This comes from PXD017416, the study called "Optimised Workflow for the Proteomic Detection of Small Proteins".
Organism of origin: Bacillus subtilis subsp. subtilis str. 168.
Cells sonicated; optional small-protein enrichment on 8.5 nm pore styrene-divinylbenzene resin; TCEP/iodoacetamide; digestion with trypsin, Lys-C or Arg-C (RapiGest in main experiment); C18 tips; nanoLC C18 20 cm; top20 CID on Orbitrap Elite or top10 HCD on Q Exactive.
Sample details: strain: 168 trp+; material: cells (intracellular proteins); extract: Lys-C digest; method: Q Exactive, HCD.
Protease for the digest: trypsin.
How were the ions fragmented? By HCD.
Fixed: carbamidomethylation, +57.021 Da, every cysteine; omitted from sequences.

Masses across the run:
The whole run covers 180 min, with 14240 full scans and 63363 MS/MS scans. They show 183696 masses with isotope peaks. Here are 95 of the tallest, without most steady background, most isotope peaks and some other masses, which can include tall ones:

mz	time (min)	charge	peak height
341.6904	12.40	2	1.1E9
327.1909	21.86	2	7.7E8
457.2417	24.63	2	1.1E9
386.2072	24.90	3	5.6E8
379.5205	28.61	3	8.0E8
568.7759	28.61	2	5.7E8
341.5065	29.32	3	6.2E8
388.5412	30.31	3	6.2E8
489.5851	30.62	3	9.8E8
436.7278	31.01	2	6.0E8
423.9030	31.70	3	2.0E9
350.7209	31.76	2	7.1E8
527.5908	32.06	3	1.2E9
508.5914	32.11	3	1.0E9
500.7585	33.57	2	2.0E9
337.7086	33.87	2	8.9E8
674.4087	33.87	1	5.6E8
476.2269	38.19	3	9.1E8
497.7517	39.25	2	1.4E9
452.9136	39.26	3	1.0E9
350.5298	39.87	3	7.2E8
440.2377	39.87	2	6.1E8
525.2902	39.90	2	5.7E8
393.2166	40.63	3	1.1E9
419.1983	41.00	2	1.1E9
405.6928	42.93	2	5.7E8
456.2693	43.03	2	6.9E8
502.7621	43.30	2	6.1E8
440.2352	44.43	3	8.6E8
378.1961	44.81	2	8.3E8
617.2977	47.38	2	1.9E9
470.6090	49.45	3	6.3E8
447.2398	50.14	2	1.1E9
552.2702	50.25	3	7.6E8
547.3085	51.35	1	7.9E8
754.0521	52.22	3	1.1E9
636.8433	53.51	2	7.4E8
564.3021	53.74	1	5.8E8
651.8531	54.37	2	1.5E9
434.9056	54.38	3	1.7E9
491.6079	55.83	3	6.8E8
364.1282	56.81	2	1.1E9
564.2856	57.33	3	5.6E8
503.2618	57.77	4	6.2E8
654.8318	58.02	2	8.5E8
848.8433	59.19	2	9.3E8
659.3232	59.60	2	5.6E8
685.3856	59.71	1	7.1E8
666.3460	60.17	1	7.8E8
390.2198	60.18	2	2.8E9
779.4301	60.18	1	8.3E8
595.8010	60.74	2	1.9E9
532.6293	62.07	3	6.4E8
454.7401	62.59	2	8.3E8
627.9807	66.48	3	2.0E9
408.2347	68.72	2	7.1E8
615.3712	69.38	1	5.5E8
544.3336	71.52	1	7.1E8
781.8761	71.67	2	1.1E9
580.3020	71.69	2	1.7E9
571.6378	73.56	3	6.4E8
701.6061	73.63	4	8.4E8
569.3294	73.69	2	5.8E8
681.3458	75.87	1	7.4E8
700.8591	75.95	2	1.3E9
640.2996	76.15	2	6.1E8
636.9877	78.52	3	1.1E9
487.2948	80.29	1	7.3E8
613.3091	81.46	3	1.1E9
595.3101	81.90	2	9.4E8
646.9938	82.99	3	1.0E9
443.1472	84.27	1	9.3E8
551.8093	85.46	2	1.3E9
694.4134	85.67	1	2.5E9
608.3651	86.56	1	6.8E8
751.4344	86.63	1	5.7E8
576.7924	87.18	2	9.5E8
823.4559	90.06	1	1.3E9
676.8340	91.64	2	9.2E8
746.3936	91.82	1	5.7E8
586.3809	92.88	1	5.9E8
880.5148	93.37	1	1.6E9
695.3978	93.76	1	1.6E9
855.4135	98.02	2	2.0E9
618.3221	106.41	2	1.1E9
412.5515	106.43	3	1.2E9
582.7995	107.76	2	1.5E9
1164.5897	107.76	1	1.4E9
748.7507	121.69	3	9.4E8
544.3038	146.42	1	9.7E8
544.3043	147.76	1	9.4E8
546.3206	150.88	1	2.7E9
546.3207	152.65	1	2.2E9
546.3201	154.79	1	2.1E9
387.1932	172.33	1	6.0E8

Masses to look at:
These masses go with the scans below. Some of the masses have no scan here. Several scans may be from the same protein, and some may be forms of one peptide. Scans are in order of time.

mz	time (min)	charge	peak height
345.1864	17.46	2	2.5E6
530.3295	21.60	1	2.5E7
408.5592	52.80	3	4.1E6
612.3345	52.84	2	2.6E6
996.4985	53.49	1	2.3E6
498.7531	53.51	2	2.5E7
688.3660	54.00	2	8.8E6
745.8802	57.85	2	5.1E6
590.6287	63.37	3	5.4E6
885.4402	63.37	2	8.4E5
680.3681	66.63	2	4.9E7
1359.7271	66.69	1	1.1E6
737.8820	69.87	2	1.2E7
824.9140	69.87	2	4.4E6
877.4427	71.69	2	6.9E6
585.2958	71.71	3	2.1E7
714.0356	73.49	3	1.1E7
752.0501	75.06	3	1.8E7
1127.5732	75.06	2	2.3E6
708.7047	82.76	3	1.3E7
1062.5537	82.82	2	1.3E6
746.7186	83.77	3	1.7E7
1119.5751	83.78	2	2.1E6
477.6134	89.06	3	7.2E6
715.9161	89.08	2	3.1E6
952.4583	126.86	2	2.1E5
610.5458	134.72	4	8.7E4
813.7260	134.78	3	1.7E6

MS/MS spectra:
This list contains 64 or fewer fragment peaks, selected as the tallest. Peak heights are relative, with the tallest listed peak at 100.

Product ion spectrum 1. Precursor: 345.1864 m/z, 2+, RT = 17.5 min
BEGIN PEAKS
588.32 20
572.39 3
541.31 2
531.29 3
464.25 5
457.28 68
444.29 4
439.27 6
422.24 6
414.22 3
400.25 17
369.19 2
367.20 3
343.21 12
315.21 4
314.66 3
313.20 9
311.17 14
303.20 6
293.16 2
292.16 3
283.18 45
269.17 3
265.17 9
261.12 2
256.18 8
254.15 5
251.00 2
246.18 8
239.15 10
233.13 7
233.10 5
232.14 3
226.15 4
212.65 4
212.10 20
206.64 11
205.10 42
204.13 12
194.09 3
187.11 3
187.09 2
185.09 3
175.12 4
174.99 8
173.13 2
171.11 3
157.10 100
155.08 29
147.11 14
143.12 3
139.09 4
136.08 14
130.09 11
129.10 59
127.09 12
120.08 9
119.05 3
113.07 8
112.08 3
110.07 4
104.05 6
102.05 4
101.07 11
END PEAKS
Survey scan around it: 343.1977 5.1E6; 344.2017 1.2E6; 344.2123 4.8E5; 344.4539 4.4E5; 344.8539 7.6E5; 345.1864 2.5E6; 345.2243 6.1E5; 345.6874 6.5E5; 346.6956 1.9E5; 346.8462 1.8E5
Interpretation: TMGPGVK - secure
From: Large ribosomal subunit protein uL1 (rplA, Q06797)
Fragment ions: 104.05 (Imm-M); 129.10 (y1-H2O); 130.09 (y1-NH3); 147.11 (y1); 205.10 (a2); 212.10 (internal-GPG); 233.10 (b2); 246.18 (y2); 254.15 (internal-PGV); 303.20 (y3); 311.17 (internal-GPGV); 400.25 (y4); 457.28 (y5); 588.32 (y6)

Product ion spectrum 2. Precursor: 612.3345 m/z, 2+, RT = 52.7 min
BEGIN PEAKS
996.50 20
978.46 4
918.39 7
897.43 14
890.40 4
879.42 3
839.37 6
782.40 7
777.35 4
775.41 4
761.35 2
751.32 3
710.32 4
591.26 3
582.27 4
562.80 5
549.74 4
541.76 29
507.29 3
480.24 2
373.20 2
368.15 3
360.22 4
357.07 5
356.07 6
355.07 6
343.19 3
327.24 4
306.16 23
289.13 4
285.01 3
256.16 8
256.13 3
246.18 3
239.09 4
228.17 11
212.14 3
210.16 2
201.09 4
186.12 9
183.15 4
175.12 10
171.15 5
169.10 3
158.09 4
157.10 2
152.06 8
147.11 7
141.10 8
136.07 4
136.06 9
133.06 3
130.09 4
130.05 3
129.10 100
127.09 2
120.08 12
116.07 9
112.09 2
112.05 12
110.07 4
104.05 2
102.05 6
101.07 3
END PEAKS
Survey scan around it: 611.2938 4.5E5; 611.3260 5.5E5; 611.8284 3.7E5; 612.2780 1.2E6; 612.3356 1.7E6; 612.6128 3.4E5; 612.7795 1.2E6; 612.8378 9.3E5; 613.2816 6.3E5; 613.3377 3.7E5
Interpretation: VKVDSSTFNVK - secure
From: Large ribosomal subunit protein uL1 (rplA, Q06797)
Fragment ions: 120.08 (Imm-F); 129.10 (y1-H2O); 130.09 (y1-NH3); 147.11 (y1); 210.16 (b2-H2O); 228.17 (b2); 246.18 (y2); 327.24 (b3); 343.19 (y3-NH3); 360.22 (y3); 507.29 (y4); 562.80 (y10^2+); 782.40 (y7); 879.42 (y8-H2O); 897.43 (y8); 996.50 (y9)

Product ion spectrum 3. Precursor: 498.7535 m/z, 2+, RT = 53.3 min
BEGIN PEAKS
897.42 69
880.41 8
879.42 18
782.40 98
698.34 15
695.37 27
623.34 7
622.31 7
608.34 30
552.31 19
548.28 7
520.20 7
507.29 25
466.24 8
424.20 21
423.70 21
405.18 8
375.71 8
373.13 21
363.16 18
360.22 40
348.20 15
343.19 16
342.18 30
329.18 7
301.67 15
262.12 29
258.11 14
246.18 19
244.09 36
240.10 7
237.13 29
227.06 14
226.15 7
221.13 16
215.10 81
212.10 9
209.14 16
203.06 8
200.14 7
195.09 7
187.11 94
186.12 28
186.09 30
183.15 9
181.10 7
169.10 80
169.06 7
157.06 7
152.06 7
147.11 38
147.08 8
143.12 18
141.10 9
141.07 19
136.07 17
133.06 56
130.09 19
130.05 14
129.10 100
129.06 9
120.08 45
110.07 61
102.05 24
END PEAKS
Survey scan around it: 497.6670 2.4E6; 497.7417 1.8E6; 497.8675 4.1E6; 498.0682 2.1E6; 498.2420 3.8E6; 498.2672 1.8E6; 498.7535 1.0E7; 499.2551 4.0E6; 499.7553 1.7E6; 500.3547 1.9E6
Compared with scan 2, this peptide measures about 227.16 Da lighter. The peaks in common include that scan's y1, y2, y3, y4, y7 and y8.
Interpretation: VDSSTFNVK - secure
From: Large ribosomal subunit protein uL1 (rplA, Q06797)
Fragment ions: 120.08 (Imm-F); 129.10 (y1-H2O); 130.09 (y1-NH3); 147.11 (y1); 187.11 (a2); 203.06 (internal-DS); 215.10 (b2); 246.18 (y2); 262.12 (internal-FN); 343.19 (y3-NH3); 360.22 (y3); 363.16 (internal-TFN); 507.29 (y4); 608.34 (y5); 695.37 (y6); 782.40 (y7); 879.42 (y8-H2O); 880.41 (y8-NH3); 897.42 (y8)

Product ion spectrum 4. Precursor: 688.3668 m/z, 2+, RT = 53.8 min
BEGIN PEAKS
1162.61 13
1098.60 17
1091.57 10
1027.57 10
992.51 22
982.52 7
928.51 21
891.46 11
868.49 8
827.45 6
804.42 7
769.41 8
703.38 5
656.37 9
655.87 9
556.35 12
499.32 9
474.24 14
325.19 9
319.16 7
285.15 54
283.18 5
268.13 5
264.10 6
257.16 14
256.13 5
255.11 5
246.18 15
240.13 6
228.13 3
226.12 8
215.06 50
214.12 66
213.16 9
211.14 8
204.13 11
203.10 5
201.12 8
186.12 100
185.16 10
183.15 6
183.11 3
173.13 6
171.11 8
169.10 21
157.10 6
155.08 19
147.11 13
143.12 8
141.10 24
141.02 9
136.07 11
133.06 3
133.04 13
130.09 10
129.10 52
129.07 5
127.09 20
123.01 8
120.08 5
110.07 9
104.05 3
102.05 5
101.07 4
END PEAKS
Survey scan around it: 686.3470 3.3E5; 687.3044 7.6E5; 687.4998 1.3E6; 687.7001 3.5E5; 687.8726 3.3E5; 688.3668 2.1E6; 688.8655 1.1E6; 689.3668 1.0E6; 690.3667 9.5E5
Interpretation: NVAVTSTM(ox)GPGVKV - secure
From: Large ribosomal subunit protein uL1 (rplA, Q06797)
Fragment ions: 104.05 (Imm-M); 186.12 (a2); 214.12 (b2); 246.18 (y2); 257.16 (a3); 268.13 (b3-NH3); 285.15 (b3); 499.32 (y5); 556.35 (y6); 703.38 (y7); 804.42 (y8); 827.45 (y9-CH4SO); 891.46 (y9); 928.51 (y10-CH4SO); 992.51 (y10); 1027.57 (y11-CH4SO); 1091.57 (y11); 1098.60 (y12-CH4SO); 1162.61 (y12)

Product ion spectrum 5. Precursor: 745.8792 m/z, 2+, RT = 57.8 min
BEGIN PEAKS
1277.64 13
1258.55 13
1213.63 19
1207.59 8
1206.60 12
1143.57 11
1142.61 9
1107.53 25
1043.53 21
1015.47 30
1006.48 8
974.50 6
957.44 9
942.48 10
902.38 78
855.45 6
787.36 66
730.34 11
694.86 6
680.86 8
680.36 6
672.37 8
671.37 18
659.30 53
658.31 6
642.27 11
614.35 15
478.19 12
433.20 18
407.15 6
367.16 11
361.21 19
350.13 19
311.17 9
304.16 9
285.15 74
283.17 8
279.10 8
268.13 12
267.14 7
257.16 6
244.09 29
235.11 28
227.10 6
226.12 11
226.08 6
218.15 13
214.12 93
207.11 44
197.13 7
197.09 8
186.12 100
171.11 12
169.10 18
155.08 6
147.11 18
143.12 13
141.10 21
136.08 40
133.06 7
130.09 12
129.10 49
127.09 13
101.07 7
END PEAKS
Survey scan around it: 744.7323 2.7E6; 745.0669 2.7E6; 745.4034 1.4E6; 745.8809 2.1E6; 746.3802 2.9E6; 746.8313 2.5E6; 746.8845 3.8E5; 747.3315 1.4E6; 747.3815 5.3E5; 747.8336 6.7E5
Compared with scan 4, this peptide measures about 115.02 Da heavier. Recurring here: that scan's b2 and b3. Shifted by that mass: that scan's y2 to 361.21 (y3 here), y5 to 614.35 (y6 here), y6 to 671.37 (y7 here), y9 to 1006.48 (y10 here), y10 to 1107.53 (y11 here).
Interpretation: NVAVTSTM(ox)GPGVKVD - secure
From: Large ribosomal subunit protein uL1 (rplA, Q06797)
Fragment ions: 186.12 (a2); 197.09 (b2-NH3); 214.12 (b2); 257.16 (a3); 267.14 (b3-H2O); 268.13 (b3-NH3); 285.15 (b3); 311.17 (internal-GPGV); 361.21 (y3); 614.35 (y6); 671.37 (y7); 942.48 (y10-CH4SO); 957.44 (b10-NH3); 1006.48 (y10); 1043.53 (y11-CH4SO); 1107.53 (y11); 1142.61 (y12-CH4SO); 1206.60 (y12); 1213.63 (y13-CH4SO); 1277.64 (y13)

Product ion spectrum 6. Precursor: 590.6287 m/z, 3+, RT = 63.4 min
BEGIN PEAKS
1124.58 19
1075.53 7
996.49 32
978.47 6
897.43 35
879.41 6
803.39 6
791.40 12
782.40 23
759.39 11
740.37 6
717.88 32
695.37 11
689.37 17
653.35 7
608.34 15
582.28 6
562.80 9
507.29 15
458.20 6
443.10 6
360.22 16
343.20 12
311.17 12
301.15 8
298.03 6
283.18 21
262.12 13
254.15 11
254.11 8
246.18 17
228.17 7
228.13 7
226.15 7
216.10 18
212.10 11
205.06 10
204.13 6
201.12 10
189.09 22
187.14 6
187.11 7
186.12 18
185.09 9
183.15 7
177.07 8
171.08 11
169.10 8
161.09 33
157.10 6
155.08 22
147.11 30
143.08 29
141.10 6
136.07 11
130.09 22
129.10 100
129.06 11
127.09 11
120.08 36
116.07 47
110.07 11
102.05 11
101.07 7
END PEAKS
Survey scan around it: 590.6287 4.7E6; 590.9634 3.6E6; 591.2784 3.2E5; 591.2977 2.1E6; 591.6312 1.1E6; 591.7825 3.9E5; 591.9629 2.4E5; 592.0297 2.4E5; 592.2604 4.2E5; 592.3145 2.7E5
Relative to scan 2, the neutral mass is about 546.21 Da heavier. The peaks in common include scan 2's y1, y2, y3, y4, y7, y8, y9 and y10^2+.
Interpretation: STM(ox)GPGVKVDSSTFNVK - secure
From: Large ribosomal subunit protein uL1 (rplA, Q06797)
Fragment ions: 120.08 (Imm-F); 127.09 (internal-GP-CO); 129.10 (y1-H2O); 130.09 (y1-NH3); 147.11 (y1); 155.08 (internal-GP); 157.10 (internal-GV); 161.09 (a2); 171.08 (b2-H2O); 177.07 (internal-M(ox)G-CO); 189.09 (b2); 205.06 (internal-M(ox)G); 212.10 (internal-GPG); 228.17 (y2-H2O); 246.18 (y2); 254.15 (y4^2+); 262.12 (internal-FN); 311.17 (internal-GPGV); 343.20 (y3-NH3); 360.22 (y3); 507.29 (y4); 562.80 (y10^2+); 608.34 (y5); 689.37 (y13^2+); 695.37 (y6); 717.88 (y14^2+); 759.39 (y15-CH4SO^2+); 782.40 (y7); 791.40 (y15^2+); 879.41 (y8-H2O); 897.43 (y8); 996.49 (y9); 1124.58 (y10)

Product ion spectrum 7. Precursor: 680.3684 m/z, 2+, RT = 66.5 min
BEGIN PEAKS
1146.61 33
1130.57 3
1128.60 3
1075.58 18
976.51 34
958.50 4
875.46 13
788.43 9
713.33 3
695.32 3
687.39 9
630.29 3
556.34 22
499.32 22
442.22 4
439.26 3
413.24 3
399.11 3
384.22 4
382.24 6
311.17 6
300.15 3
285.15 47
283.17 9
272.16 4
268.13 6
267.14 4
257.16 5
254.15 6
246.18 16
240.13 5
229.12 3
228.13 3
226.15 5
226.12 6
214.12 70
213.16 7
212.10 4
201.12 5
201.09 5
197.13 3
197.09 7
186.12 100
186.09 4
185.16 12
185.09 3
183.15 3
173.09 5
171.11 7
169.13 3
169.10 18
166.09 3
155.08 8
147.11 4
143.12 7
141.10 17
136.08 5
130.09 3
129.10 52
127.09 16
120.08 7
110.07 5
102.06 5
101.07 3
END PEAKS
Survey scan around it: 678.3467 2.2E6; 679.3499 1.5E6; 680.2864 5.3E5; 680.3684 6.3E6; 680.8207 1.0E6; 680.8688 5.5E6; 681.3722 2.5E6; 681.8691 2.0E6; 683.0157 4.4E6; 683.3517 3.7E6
Relative to scan 4, the neutral mass is about 16.00 Da lighter. Recurring here: that scan's b2, b3, y2, y5 and y6. Shifted by that mass: that scan's y7 to 687.39, y8 to 788.43, y9 to 875.46, y10 to 976.51, y11 to 1075.58.
Interpretation: NVAVTSTMGPGVKV - secure
From: Large ribosomal subunit protein uL1 (rplA, Q06797)
Fragment ions: 127.09 (internal-GP-CO); 143.12 (internal-VA-CO); 155.08 (internal-GP); 171.11 (internal-VA); 186.12 (a2); 197.09 (b2-NH3); 201.12 (internal-VT); 212.10 (internal-GPG); 214.12 (b2); 246.18 (y2); 254.15 (internal-PGV); 257.16 (a3); 267.14 (b3-H2O); 268.13 (b3-NH3); 272.16 (internal-AVT); 285.15 (b3); 311.17 (internal-GPGV); 382.24 (internal-PGVK); 384.22 (b4); 499.32 (y5); 556.34 (y6); 687.39 (y7); 788.43 (y8); 875.46 (y9); 958.50 (y10-H2O); 976.51 (y10); 1075.58 (y11); 1128.60 (y12-H2O); 1146.61 (y12)

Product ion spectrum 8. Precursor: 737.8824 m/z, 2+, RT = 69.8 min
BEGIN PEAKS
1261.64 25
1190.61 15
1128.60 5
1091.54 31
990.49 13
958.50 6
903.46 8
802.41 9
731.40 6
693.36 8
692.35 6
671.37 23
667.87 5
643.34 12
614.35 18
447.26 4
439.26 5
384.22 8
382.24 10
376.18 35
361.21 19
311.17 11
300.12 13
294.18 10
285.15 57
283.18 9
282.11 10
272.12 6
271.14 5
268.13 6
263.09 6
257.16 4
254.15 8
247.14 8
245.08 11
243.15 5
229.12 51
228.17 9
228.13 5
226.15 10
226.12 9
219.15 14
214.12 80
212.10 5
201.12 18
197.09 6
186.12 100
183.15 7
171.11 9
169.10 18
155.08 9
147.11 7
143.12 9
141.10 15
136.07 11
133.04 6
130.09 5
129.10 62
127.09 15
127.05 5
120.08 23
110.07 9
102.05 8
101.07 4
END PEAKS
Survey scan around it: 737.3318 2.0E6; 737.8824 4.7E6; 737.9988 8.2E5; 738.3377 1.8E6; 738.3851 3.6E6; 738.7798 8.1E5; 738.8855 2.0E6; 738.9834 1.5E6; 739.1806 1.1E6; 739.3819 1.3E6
Compared with scan 5, this peptide measures about 15.99 Da lighter. Recurring here: scan 5's b2, b3, y3, y6 and y7. Moved by the same mass: that scan's y10 to 990.49, y11 to 1091.54, y12 to 1190.61, y13 to 1261.64.
Interpretation: NVAVTSTMGPGVKVD - secure
From: Large ribosomal subunit protein uL1 (rplA, Q06797)
Fragment ions: 127.09 (internal-GP-CO); 143.12 (internal-VA-CO); 155.08 (internal-GP); 171.11 (internal-VA); 186.12 (a2); 197.09 (b2-NH3); 201.12 (internal-VT); 212.10 (internal-GPG); 214.12 (b2); 228.17 (internal-VK); 254.15 (internal-PGV); 257.16 (a3); 268.13 (b3-NH3); 285.15 (b3); 311.17 (internal-GPGV); 361.21 (y3); 382.24 (internal-PGVK); 384.22 (b4); 614.35 (y6); 671.37 (y7); 802.41 (y8); 903.46 (y9); 990.49 (y10); 1091.54 (y11); 1190.61 (y12); 1261.64 (y13)

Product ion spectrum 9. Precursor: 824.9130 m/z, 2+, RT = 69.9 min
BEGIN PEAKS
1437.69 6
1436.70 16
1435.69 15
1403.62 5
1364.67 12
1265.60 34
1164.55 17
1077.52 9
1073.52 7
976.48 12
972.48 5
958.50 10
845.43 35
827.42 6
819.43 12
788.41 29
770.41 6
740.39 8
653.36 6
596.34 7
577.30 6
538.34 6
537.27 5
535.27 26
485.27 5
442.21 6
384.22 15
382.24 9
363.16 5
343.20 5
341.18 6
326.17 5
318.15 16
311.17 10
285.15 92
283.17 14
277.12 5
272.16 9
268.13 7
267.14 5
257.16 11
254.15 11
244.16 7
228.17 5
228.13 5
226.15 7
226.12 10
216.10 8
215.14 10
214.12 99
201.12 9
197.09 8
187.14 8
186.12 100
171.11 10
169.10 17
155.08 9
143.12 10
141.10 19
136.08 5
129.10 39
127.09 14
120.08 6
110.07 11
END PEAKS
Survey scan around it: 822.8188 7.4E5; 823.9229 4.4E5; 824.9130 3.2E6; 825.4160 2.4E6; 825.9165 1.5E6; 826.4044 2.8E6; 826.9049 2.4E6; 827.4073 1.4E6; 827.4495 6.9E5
Compared with scan 8, the neutral mass is about 174.06 Da heavier. The two peak together, so the shorter may have broken off the longer in the ion source. Recurring here: scan 8's b2, b3 and b4. Moved by the same mass: that scan's y3 to 535.27 (y5 here), y6 to 788.41 (y8 here), y7 to 845.43 (y9 here), y8 to 976.48 (y10 here), y9 to 1077.52 (y11 here).
Interpretation: NVAVTSTMGPGVKVDSS - secure
From: Large ribosomal subunit protein uL1 (rplA, Q06797)
Fragment ions: 127.09 (internal-GP-CO); 143.12 (internal-VA-CO); 155.08 (internal-GP); 171.11 (internal-VA); 186.12 (a2); 197.09 (b2-NH3); 201.12 (internal-VT); 214.12 (b2); 228.17 (internal-VK); 254.15 (internal-PGV); 257.16 (a3); 267.14 (b3-H2O); 268.13 (b3-NH3); 272.16 (internal-AVT); 285.15 (b3); 311.17 (internal-GPGV); 343.20 (internal-KVD); 382.24 (internal-PGVK); 384.22 (b4); 485.27 (b5); 535.27 (y5); 596.34 (internal-PGVKVD); 770.41 (y8-H2O); 788.41 (y8); 827.42 (y9-H2O); 845.43 (y9); 976.48 (y10); 1077.52 (y11); 1164.55 (y12); 1265.60 (y13); 1364.67 (y14)

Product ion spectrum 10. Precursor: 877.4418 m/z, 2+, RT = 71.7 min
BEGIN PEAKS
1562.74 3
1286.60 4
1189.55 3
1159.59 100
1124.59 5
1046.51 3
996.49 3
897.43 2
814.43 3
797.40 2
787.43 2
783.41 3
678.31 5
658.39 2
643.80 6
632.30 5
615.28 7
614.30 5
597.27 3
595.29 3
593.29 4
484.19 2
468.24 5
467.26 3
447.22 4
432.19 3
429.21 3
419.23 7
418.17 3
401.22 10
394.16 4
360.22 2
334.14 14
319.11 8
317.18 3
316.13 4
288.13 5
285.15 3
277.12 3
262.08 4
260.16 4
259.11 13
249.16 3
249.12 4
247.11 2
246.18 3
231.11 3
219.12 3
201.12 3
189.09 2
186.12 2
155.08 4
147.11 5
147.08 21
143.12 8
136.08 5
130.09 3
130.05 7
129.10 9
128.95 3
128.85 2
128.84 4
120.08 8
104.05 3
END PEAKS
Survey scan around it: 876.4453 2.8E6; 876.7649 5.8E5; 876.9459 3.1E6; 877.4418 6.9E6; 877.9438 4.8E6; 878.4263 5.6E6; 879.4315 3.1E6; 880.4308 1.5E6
Compared with scan 6, the neutral mass is about 16.00 Da lighter. Recurring here: that scan's b2, y1, y2, y3, y8, y9 and y10. Shifted by that mass, divided by the ion's charge: that scan's y15^2+ to 783.41.
Interpretation: STMGPGVKVDSSTFNVK - probable
From: Large ribosomal subunit protein uL1 (rplA, Q06797)
Fragment ions: 104.05 (Imm-M); 120.08 (Imm-F); 129.10 (y1-H2O); 130.09 (y1-NH3); 147.11 (y1); 189.09 (b2); 246.18 (y2); 360.22 (y3); 783.41 (y15^2+); 897.43 (y8); 996.49 (y9); 1124.59 (y10)

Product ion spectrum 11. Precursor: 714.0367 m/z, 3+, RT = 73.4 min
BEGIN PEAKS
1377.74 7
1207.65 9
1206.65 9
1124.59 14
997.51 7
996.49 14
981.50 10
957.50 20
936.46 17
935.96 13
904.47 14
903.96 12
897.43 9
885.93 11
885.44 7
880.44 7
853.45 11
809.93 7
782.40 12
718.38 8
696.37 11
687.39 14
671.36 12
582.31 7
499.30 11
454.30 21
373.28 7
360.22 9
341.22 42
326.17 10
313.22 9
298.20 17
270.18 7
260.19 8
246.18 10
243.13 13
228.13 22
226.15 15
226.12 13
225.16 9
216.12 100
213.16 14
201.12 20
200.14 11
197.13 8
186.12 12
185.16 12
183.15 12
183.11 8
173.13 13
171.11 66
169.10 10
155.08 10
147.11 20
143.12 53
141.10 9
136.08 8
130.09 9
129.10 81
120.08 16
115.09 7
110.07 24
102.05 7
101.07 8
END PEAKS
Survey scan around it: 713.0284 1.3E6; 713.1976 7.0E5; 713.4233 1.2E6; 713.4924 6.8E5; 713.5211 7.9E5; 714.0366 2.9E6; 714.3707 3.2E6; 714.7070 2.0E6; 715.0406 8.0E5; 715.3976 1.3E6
Compared with scan 6, the neutral mass is about 370.22 Da heavier. Shared peaks include that scan's y1, y2, y3, y7, y8, y9 and y10.
Interpretation: VAVTSTM(ox)GPGVKVDSSTFNVK - secure
From: Large ribosomal subunit protein uL1 (rplA, Q06797)
Fragment ions: 120.08 (Imm-F); 129.10 (y1-H2O); 130.09 (y1-NH3); 143.12 (a2); 147.11 (y1); 171.11 (b2); 246.18 (y2); 270.18 (b3); 360.22 (y3); 782.40 (y7); 885.44 (y17^2+); 885.93 (y17^2+ isotope); 897.43 (y8); 903.96 (y18-CH4SO^2+); 904.47 (y18-CH4SO^2+ isotope); 935.96 (y18^2+); 936.46 (y18^2+ isotope); 996.49 (y9); 997.51 (b20^2+); 1124.59 (y10); 1206.65 (y11-NH3); 1207.65 (y11-NH3 isotope); 1377.74 (y13)

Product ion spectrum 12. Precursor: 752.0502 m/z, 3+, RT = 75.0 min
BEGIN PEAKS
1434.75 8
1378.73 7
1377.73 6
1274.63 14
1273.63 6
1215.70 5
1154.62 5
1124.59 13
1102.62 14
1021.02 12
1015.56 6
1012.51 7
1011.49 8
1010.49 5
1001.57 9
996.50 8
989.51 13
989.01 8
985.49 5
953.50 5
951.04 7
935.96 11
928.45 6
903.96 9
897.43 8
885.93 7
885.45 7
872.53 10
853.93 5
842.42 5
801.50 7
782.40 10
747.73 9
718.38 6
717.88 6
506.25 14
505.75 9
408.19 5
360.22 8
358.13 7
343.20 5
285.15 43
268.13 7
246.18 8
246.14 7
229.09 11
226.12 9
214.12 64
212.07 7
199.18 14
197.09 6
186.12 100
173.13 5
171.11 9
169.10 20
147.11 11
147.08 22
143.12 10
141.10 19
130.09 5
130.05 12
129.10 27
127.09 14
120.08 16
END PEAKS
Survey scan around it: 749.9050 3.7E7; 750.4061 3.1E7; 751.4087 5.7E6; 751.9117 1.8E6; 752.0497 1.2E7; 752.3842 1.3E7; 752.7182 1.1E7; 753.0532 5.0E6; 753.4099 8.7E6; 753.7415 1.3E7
Relative to scan 11, this peptide measures about 114.04 Da heavier. Recurring here: that scan's y2, y3, y7, y8, y9, y10, y13 and y18^2+. Shifted by that mass: that scan's b2 to 285.15 (b3 here).
Interpretation: NVAVTSTM(ox)GPGVKVDSSTFNVK - secure
From: Large ribosomal subunit protein uL1 (rplA, Q06797)
Fragment ions: 120.08 (Imm-F); 129.10 (y1-H2O); 130.09 (y1-NH3); 143.12 (internal-VA-CO); 147.11 (y1); 171.11 (internal-VA); 186.12 (a2); 197.09 (b2-NH3); 214.12 (b2); 246.18 (y2); 268.13 (b3-NH3); 285.15 (b3); 343.20 (y3-NH3); 360.22 (y3); 717.88 (y14^2+); 782.40 (y7); 897.43 (y8); 903.96 (y18-CH4SO^2+); 935.96 (y18^2+); 953.50 (y19-CH4SO^2+); 985.49 (y19^2+); 989.01 (y20-CH4SO^2+); 989.51 (y20-CH4SO^2+ isotope); 996.50 (y9); 1021.02 (y20^2+); 1124.59 (y10); 1377.73 (y13); 1378.73 (y13 isotope); 1434.75 (y14)

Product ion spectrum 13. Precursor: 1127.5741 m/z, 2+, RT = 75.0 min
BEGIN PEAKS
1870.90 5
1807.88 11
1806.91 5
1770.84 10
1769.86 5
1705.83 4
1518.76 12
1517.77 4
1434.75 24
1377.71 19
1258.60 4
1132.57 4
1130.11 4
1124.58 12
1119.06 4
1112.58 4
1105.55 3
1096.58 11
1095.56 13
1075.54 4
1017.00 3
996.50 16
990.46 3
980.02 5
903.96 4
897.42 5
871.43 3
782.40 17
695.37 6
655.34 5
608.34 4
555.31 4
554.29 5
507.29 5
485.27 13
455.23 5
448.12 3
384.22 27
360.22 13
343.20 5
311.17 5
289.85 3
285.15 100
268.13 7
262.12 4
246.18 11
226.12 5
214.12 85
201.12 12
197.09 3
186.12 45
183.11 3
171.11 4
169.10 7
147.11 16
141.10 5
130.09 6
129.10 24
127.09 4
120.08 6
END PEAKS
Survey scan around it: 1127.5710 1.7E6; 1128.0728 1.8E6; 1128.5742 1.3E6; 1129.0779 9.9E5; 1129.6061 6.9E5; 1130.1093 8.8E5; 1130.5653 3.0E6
The same neutral mass as scan 12, in a different charge state and at about the same time. The peaks in common include that scan's y1, y2, y3, y7, y8, y9, y10 and y14.
Interpretation: NVAVTSTM(ox)GPGVKVDSSTFNVK - secure
From: Large ribosomal subunit protein uL1 (rplA, Q06797)
Fragment ions: 120.08 (Imm-F); 129.10 (y1-H2O); 130.09 (y1-NH3); 147.11 (y1); 171.11 (internal-VA); 183.11 (internal-VT-H2O); 186.12 (a2); 197.09 (b2-NH3); 201.12 (internal-VT); 214.12 (b2); 246.18 (y2); 262.12 (internal-FN); 268.13 (b3-NH3); 285.15 (b3); 311.17 (internal-GPGV); 343.20 (y3-NH3); 360.22 (y3); 384.22 (b4); 485.27 (b5); 507.29 (y4); 554.29 (b6-H2O); 608.34 (y5); 655.34 (b7-H2O); 695.37 (y6); 782.40 (y7); 897.42 (y8); 996.50 (y9); 1119.06 (parent-NH3^2+); 1124.58 (y10); 1434.75 (y14); 1769.86 (y17); 1806.91 (y18-CH4SO); 1870.90 (y18)

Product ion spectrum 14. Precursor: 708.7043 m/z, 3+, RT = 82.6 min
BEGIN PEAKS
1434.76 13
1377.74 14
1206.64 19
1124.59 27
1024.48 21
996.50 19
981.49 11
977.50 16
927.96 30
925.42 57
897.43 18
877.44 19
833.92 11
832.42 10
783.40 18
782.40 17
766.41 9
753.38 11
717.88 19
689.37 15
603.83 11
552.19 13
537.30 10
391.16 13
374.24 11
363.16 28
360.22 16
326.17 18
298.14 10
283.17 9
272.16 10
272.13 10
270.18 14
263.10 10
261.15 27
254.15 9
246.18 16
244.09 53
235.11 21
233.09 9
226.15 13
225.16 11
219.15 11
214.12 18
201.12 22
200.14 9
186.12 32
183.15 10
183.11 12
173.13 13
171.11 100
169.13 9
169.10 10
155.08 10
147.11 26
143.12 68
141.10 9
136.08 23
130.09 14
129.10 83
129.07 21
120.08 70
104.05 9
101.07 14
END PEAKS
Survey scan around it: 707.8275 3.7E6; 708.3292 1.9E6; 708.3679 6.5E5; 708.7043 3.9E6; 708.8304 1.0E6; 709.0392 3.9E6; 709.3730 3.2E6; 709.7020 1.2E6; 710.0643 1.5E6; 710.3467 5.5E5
Relative to scan 11, the neutral mass is about 16.00 Da lighter. The peaks in common include scan 11's y1, y2, y3, y7, y8, y9, y10 and y13. Moved by the same mass, divided by the ion's charge: that scan's y17^2+ to 877.44, y18^2+ to 927.96.
Interpretation: VAVTSTMGPGVKVDSSTFNVK - secure
From: Large ribosomal subunit protein uL1 (rplA, Q06797)
Fragment ions: 104.05 (Imm-M); 120.08 (Imm-F); 129.10 (y1-H2O); 130.09 (y1-NH3); 143.12 (a2); 147.11 (y1); 155.08 (internal-GP); 171.11 (b2); 173.13 (internal-VT-CO); 183.11 (internal-VT-H2O); 186.12 (internal-NV-CO); 201.12 (internal-VT); 214.12 (internal-NV); 246.18 (y2); 254.15 (y4^2+); 270.18 (b3); 272.16 (internal-AVT); 360.22 (y3); 363.16 (internal-TFN); 689.37 (y13^2+); 717.88 (y14^2+); 782.40 (y7); 783.40 (y15^2+); 833.92 (y16^2+); 877.44 (y17^2+); 897.43 (y8); 927.96 (y18^2+); 977.50 (y19^2+); 996.50 (y9); 1124.59 (y10); 1206.64 (y11-NH3); 1377.74 (y13); 1434.76 (y14)

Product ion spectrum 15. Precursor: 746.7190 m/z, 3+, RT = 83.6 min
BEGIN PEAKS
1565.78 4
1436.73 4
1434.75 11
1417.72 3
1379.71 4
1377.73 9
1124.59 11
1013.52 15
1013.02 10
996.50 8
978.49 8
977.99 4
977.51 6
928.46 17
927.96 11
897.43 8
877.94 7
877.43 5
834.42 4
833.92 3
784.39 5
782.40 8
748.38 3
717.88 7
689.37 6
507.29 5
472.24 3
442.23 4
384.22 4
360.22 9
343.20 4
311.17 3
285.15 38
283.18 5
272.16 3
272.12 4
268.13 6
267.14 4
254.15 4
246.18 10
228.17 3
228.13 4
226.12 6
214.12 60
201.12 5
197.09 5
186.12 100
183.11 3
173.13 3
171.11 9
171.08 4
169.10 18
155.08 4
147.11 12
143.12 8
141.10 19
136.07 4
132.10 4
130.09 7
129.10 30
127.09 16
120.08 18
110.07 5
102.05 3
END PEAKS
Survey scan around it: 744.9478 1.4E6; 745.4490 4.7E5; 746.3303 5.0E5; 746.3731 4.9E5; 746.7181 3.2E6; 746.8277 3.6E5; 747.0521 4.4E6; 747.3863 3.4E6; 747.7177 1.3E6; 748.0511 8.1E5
Against scan 12, the neutral mass is about 15.99 Da lighter. Recurring here: scan 12's y3, y7, y8, y9, y10, y13, y14 and y14^2+. Moved by the same mass, divided by the ion's charge: that scan's y18^2+ to 927.96, y19^2+ to 977.51, y20^2+ to 1013.02.
Interpretation: NVAVTSTMGPGVKVDSSTFNVK - secure
From: Large ribosomal subunit protein uL1 (rplA, Q06797)
Fragment ions: 120.08 (Imm-F); 127.09 (internal-GP-CO); 129.10 (y1-H2O); 130.09 (y1-NH3); 143.12 (internal-VA-CO); 147.11 (y1); 155.08 (internal-GP); 171.11 (internal-VA); 173.13 (internal-VT-CO); 183.11 (internal-VT-H2O); 186.12 (a2); 197.09 (b2-NH3); 201.12 (internal-VT); 214.12 (b2); 228.17 (y2-H2O); 246.18 (y2); 254.15 (y4^2+); 267.14 (b3-H2O); 268.13 (b3-NH3); 272.16 (internal-AVT); 285.15 (b3); 311.17 (internal-GPGV); 343.20 (y3-NH3); 360.22 (y3); 384.22 (b4); 507.29 (y4); 689.37 (y13^2+); 717.88 (y14^2+); 782.40 (y7); 833.92 (y16^2+); 834.42 (y16^2+ isotope); 877.43 (y17^2+); 877.94 (y17^2+ isotope); 897.43 (y8); 927.96 (y18^2+); 928.46 (y18^2+ isotope); 977.51 (y19^2+); 978.49 (y9-H2O); 996.50 (y9); 1013.02 (y20^2+); 1013.52 (y20^2+ isotope); 1124.59 (y10); 1377.73 (y13); 1417.72 (y14-NH3); 1434.75 (y14); 1565.78 (y15)

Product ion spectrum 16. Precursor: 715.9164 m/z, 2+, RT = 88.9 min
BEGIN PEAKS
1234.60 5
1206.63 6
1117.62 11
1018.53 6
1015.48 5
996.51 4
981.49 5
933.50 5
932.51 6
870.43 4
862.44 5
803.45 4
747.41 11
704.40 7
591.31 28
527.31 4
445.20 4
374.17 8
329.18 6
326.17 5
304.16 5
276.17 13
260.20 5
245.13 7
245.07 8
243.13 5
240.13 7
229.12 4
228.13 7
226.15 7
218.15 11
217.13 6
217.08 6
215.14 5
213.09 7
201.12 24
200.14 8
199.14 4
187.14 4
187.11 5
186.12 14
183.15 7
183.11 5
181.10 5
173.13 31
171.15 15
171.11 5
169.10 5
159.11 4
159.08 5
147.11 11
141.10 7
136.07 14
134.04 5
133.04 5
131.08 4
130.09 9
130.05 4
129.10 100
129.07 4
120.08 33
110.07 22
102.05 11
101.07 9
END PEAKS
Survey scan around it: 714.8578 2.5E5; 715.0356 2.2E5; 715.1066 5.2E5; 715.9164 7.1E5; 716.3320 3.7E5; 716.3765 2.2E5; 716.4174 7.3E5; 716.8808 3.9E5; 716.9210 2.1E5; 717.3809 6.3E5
Interpretation: SLIGKEVLPFEAK - secure
From: Alkyl hydroperoxide reductase C (ahpC, P80239)
Fragment ions: 102.05 (Imm-E); 120.08 (Imm-F); 129.10 (y1-H2O); 130.09 (y1-NH3); 147.11 (y1); 173.13 (a2); 183.11 (b2-H2O); 200.14 (y2-H2O); 201.12 (b2); 218.15 (y2); 329.18 (y3-H2O); 374.17 (internal-PFE); 445.20 (internal-PFEA); 591.31 (y5); 704.40 (y6); 932.51 (y8); 1117.62 (y10)

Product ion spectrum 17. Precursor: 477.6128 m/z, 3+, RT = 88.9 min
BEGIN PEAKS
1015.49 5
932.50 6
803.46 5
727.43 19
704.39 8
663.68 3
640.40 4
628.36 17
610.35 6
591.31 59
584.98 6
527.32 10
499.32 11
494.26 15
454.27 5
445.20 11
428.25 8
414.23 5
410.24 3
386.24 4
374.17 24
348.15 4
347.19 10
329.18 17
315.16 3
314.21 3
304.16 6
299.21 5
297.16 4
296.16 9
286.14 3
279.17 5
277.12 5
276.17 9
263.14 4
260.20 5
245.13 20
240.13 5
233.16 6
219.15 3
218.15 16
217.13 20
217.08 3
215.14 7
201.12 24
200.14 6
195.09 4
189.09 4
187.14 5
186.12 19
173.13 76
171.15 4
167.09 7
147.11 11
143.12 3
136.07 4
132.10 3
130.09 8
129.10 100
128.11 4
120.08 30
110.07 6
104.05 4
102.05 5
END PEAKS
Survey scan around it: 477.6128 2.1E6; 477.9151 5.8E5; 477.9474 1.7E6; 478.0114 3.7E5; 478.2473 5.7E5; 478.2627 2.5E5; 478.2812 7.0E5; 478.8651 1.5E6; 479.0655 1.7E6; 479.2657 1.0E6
The same neutral mass as scan 16, at another charge and at about the same time. Recurring here: that scan's b2, y1, y2, y5, y6 and y8.
Interpretation: SLIGKEVLPFEAK - secure
From: Alkyl hydroperoxide reductase C (ahpC, P80239)
Fragment ions: 102.05 (Imm-E); 120.08 (Imm-F); 129.10 (y1-H2O); 130.09 (y1-NH3); 147.11 (y1); 173.13 (a2); 186.12 (internal-GK); 200.14 (y2-H2O); 201.12 (b2); 217.13 (internal-PF-CO); 218.15 (y2); 245.13 (internal-PF); 277.12 (internal-FE); 296.16 (y5^2+); 297.16 (internal-GKE-H2O); 299.21 (internal-IGK); 314.21 (b3); 315.16 (internal-GKE); 329.18 (y3-H2O); 347.19 (y3); 348.15 (internal-FEA); 374.17 (internal-PFE); 414.23 (internal-GKEV); 428.25 (internal-IGKE); 445.20 (internal-PFEA); 494.26 (y4); 499.32 (b5); 591.31 (y5); 610.35 (b6-H2O); 628.36 (b6); 704.39 (y6); 727.43 (b7); 803.46 (y7); 932.50 (y8)

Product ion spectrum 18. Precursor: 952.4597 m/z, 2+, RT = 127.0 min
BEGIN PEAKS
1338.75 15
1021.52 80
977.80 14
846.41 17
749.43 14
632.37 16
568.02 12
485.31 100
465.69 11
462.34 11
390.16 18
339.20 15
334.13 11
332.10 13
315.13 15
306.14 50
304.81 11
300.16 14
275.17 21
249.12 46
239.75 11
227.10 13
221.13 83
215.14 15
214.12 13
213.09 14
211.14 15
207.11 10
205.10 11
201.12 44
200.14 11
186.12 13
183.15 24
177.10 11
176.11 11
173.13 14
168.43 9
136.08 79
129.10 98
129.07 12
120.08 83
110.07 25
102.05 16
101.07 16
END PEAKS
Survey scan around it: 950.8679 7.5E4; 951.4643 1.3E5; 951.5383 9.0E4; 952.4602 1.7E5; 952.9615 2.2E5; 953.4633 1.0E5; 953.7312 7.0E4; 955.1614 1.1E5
Interpretation: TFGFSEDVPYEFPIQK - probable
From: Penicillin-binding protein 3 (pbpC, P42971)
Fragment ions: 101.07 (Imm-Q); 102.05 (Imm-E); 120.08 (Imm-F); 129.10 (y1-H2O); 136.08 (Imm-Y); 177.10 (internal-FG-CO); 183.15 (internal-PI-CO); 205.10 (internal-FG); 211.14 (internal-PI); 221.13 (a2); 249.12 (b2); 275.17 (y2); 306.14 (b3); 339.20 (internal-PIQ); 390.16 (internal-PYE); 485.31 (y4); 632.37 (y5); 1021.52 (y8)

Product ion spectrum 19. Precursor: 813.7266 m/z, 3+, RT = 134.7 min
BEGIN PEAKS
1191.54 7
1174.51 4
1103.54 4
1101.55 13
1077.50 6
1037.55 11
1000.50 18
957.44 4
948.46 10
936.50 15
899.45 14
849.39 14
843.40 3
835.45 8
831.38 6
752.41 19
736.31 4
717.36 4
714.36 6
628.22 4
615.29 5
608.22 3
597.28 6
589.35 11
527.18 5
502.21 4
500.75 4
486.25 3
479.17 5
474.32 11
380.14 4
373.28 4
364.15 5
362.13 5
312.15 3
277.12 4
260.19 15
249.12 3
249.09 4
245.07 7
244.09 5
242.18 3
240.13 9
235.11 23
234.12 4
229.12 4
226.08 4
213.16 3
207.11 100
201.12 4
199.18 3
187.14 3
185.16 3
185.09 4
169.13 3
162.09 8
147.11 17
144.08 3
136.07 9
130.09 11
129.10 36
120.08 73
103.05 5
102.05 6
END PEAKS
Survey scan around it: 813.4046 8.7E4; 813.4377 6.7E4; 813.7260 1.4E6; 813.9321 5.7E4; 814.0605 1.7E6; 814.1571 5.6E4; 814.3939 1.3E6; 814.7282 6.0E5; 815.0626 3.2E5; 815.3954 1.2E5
Interpretation: SFEDEKLVENFTTM(ox)YDTILK - secure
From: Large ribosomal subunit protein uL1 (rplA, Q06797)
Fragment ions: 102.05 (Imm-E); 120.08 (Imm-F); 129.10 (y1-H2O); 130.09 (y1-NH3); 136.07 (Imm-Y); 147.11 (y1); 185.16 (internal-LV-CO); 187.14 (y3^2+); 201.12 (internal-VE-CO); 207.11 (a2); 213.16 (internal-LV); 226.08 (internal-EN-H2O); 229.12 (internal-VE); 235.11 (b2); 242.18 (y2-H2O); 244.09 (internal-EN); 245.07 (internal-ED); 249.09 (internal-TM(ox)); 249.12 (internal-FT); 260.19 (y2); 277.12 (internal-FE); 362.13 (internal-YDT-H2O); 364.15 (b3); 373.28 (y3); 380.14 (internal-YDT); 474.32 (y4); 479.17 (b4); 486.25 (internal-DEKL); 500.75 (y8^2+); 502.21 (internal-EDEK); 527.18 (internal-TM(ox)YD); 589.35 (y5); 608.22 (b5); 736.31 (b6); 752.41 (y6); 831.38 (b7-H2O); 835.45 (y7-CH4SO); 849.39 (b7); 899.45 (y7); 936.50 (y8-CH4SO); 948.46 (b8); 1000.50 (y8); 1037.55 (y9-CH4SO); 1077.50 (b9); 1101.55 (y9); 1174.51 (b10-NH3); 1191.54 (b10)

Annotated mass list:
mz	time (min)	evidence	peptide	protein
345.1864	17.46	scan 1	TMGPGVK	rplA
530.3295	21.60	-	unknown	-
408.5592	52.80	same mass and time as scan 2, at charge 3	VKVDSSTFNVK	rplA
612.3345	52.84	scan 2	VKVDSSTFNVK	rplA
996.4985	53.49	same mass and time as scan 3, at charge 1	VDSSTFNVK	rplA
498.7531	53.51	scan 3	VDSSTFNVK	rplA
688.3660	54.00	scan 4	NVAVTSTM(ox)GPGVKV	rplA
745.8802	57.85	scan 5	NVAVTSTM(ox)GPGVKVD	rplA
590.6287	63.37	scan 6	STM(ox)GPGVKVDSSTFNVK	rplA
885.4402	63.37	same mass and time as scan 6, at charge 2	STM(ox)GPGVKVDSSTFNVK	rplA
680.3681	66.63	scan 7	NVAVTSTMGPGVKV	rplA
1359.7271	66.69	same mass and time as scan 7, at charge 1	NVAVTSTMGPGVKV	rplA
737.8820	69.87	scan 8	NVAVTSTMGPGVKVD	rplA
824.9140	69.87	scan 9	NVAVTSTMGPGVKVDSS	rplA
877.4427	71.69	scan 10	STMGPGVKVDSSTFNVK	rplA
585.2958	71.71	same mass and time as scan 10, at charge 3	STMGPGVKVDSSTFNVK	rplA
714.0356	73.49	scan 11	VAVTSTM(ox)GPGVKVDSSTFNVK	rplA
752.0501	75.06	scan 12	NVAVTSTM(ox)GPGVKVDSSTFNVK	rplA
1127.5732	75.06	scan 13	NVAVTSTM(ox)GPGVKVDSSTFNVK	rplA
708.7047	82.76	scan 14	VAVTSTMGPGVKVDSSTFNVK	rplA
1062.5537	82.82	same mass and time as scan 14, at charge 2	VAVTSTMGPGVKVDSSTFNVK	rplA
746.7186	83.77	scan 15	NVAVTSTMGPGVKVDSSTFNVK	rplA
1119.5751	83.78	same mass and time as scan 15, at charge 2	NVAVTSTMGPGVKVDSSTFNVK	rplA
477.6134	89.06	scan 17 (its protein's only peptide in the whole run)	SLIGKEVLPFEAK	ahpC (rests on one peptide)
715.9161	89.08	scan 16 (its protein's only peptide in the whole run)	SLIGKEVLPFEAK	ahpC (rests on one peptide)
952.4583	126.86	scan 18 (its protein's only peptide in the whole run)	TFGFSEDVPYEFPIQK	pbpC (rests on one peptide)
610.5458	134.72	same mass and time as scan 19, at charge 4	SFEDEKLVENFTTM(ox)YDTILK	rplA
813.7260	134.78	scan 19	SFEDEKLVENFTTM(ox)YDTILK	rplA

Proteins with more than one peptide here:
- Scans 1, 2, 3, 4, 5, 6, 7, 8, 9, 10, 11, 12, 13, 14, 15 and 19: 10 peptides of Large ribosomal subunit protein uL1 (rplA, Q06797). These scans cover residues 179-198 and 211-232 of its 232 residues.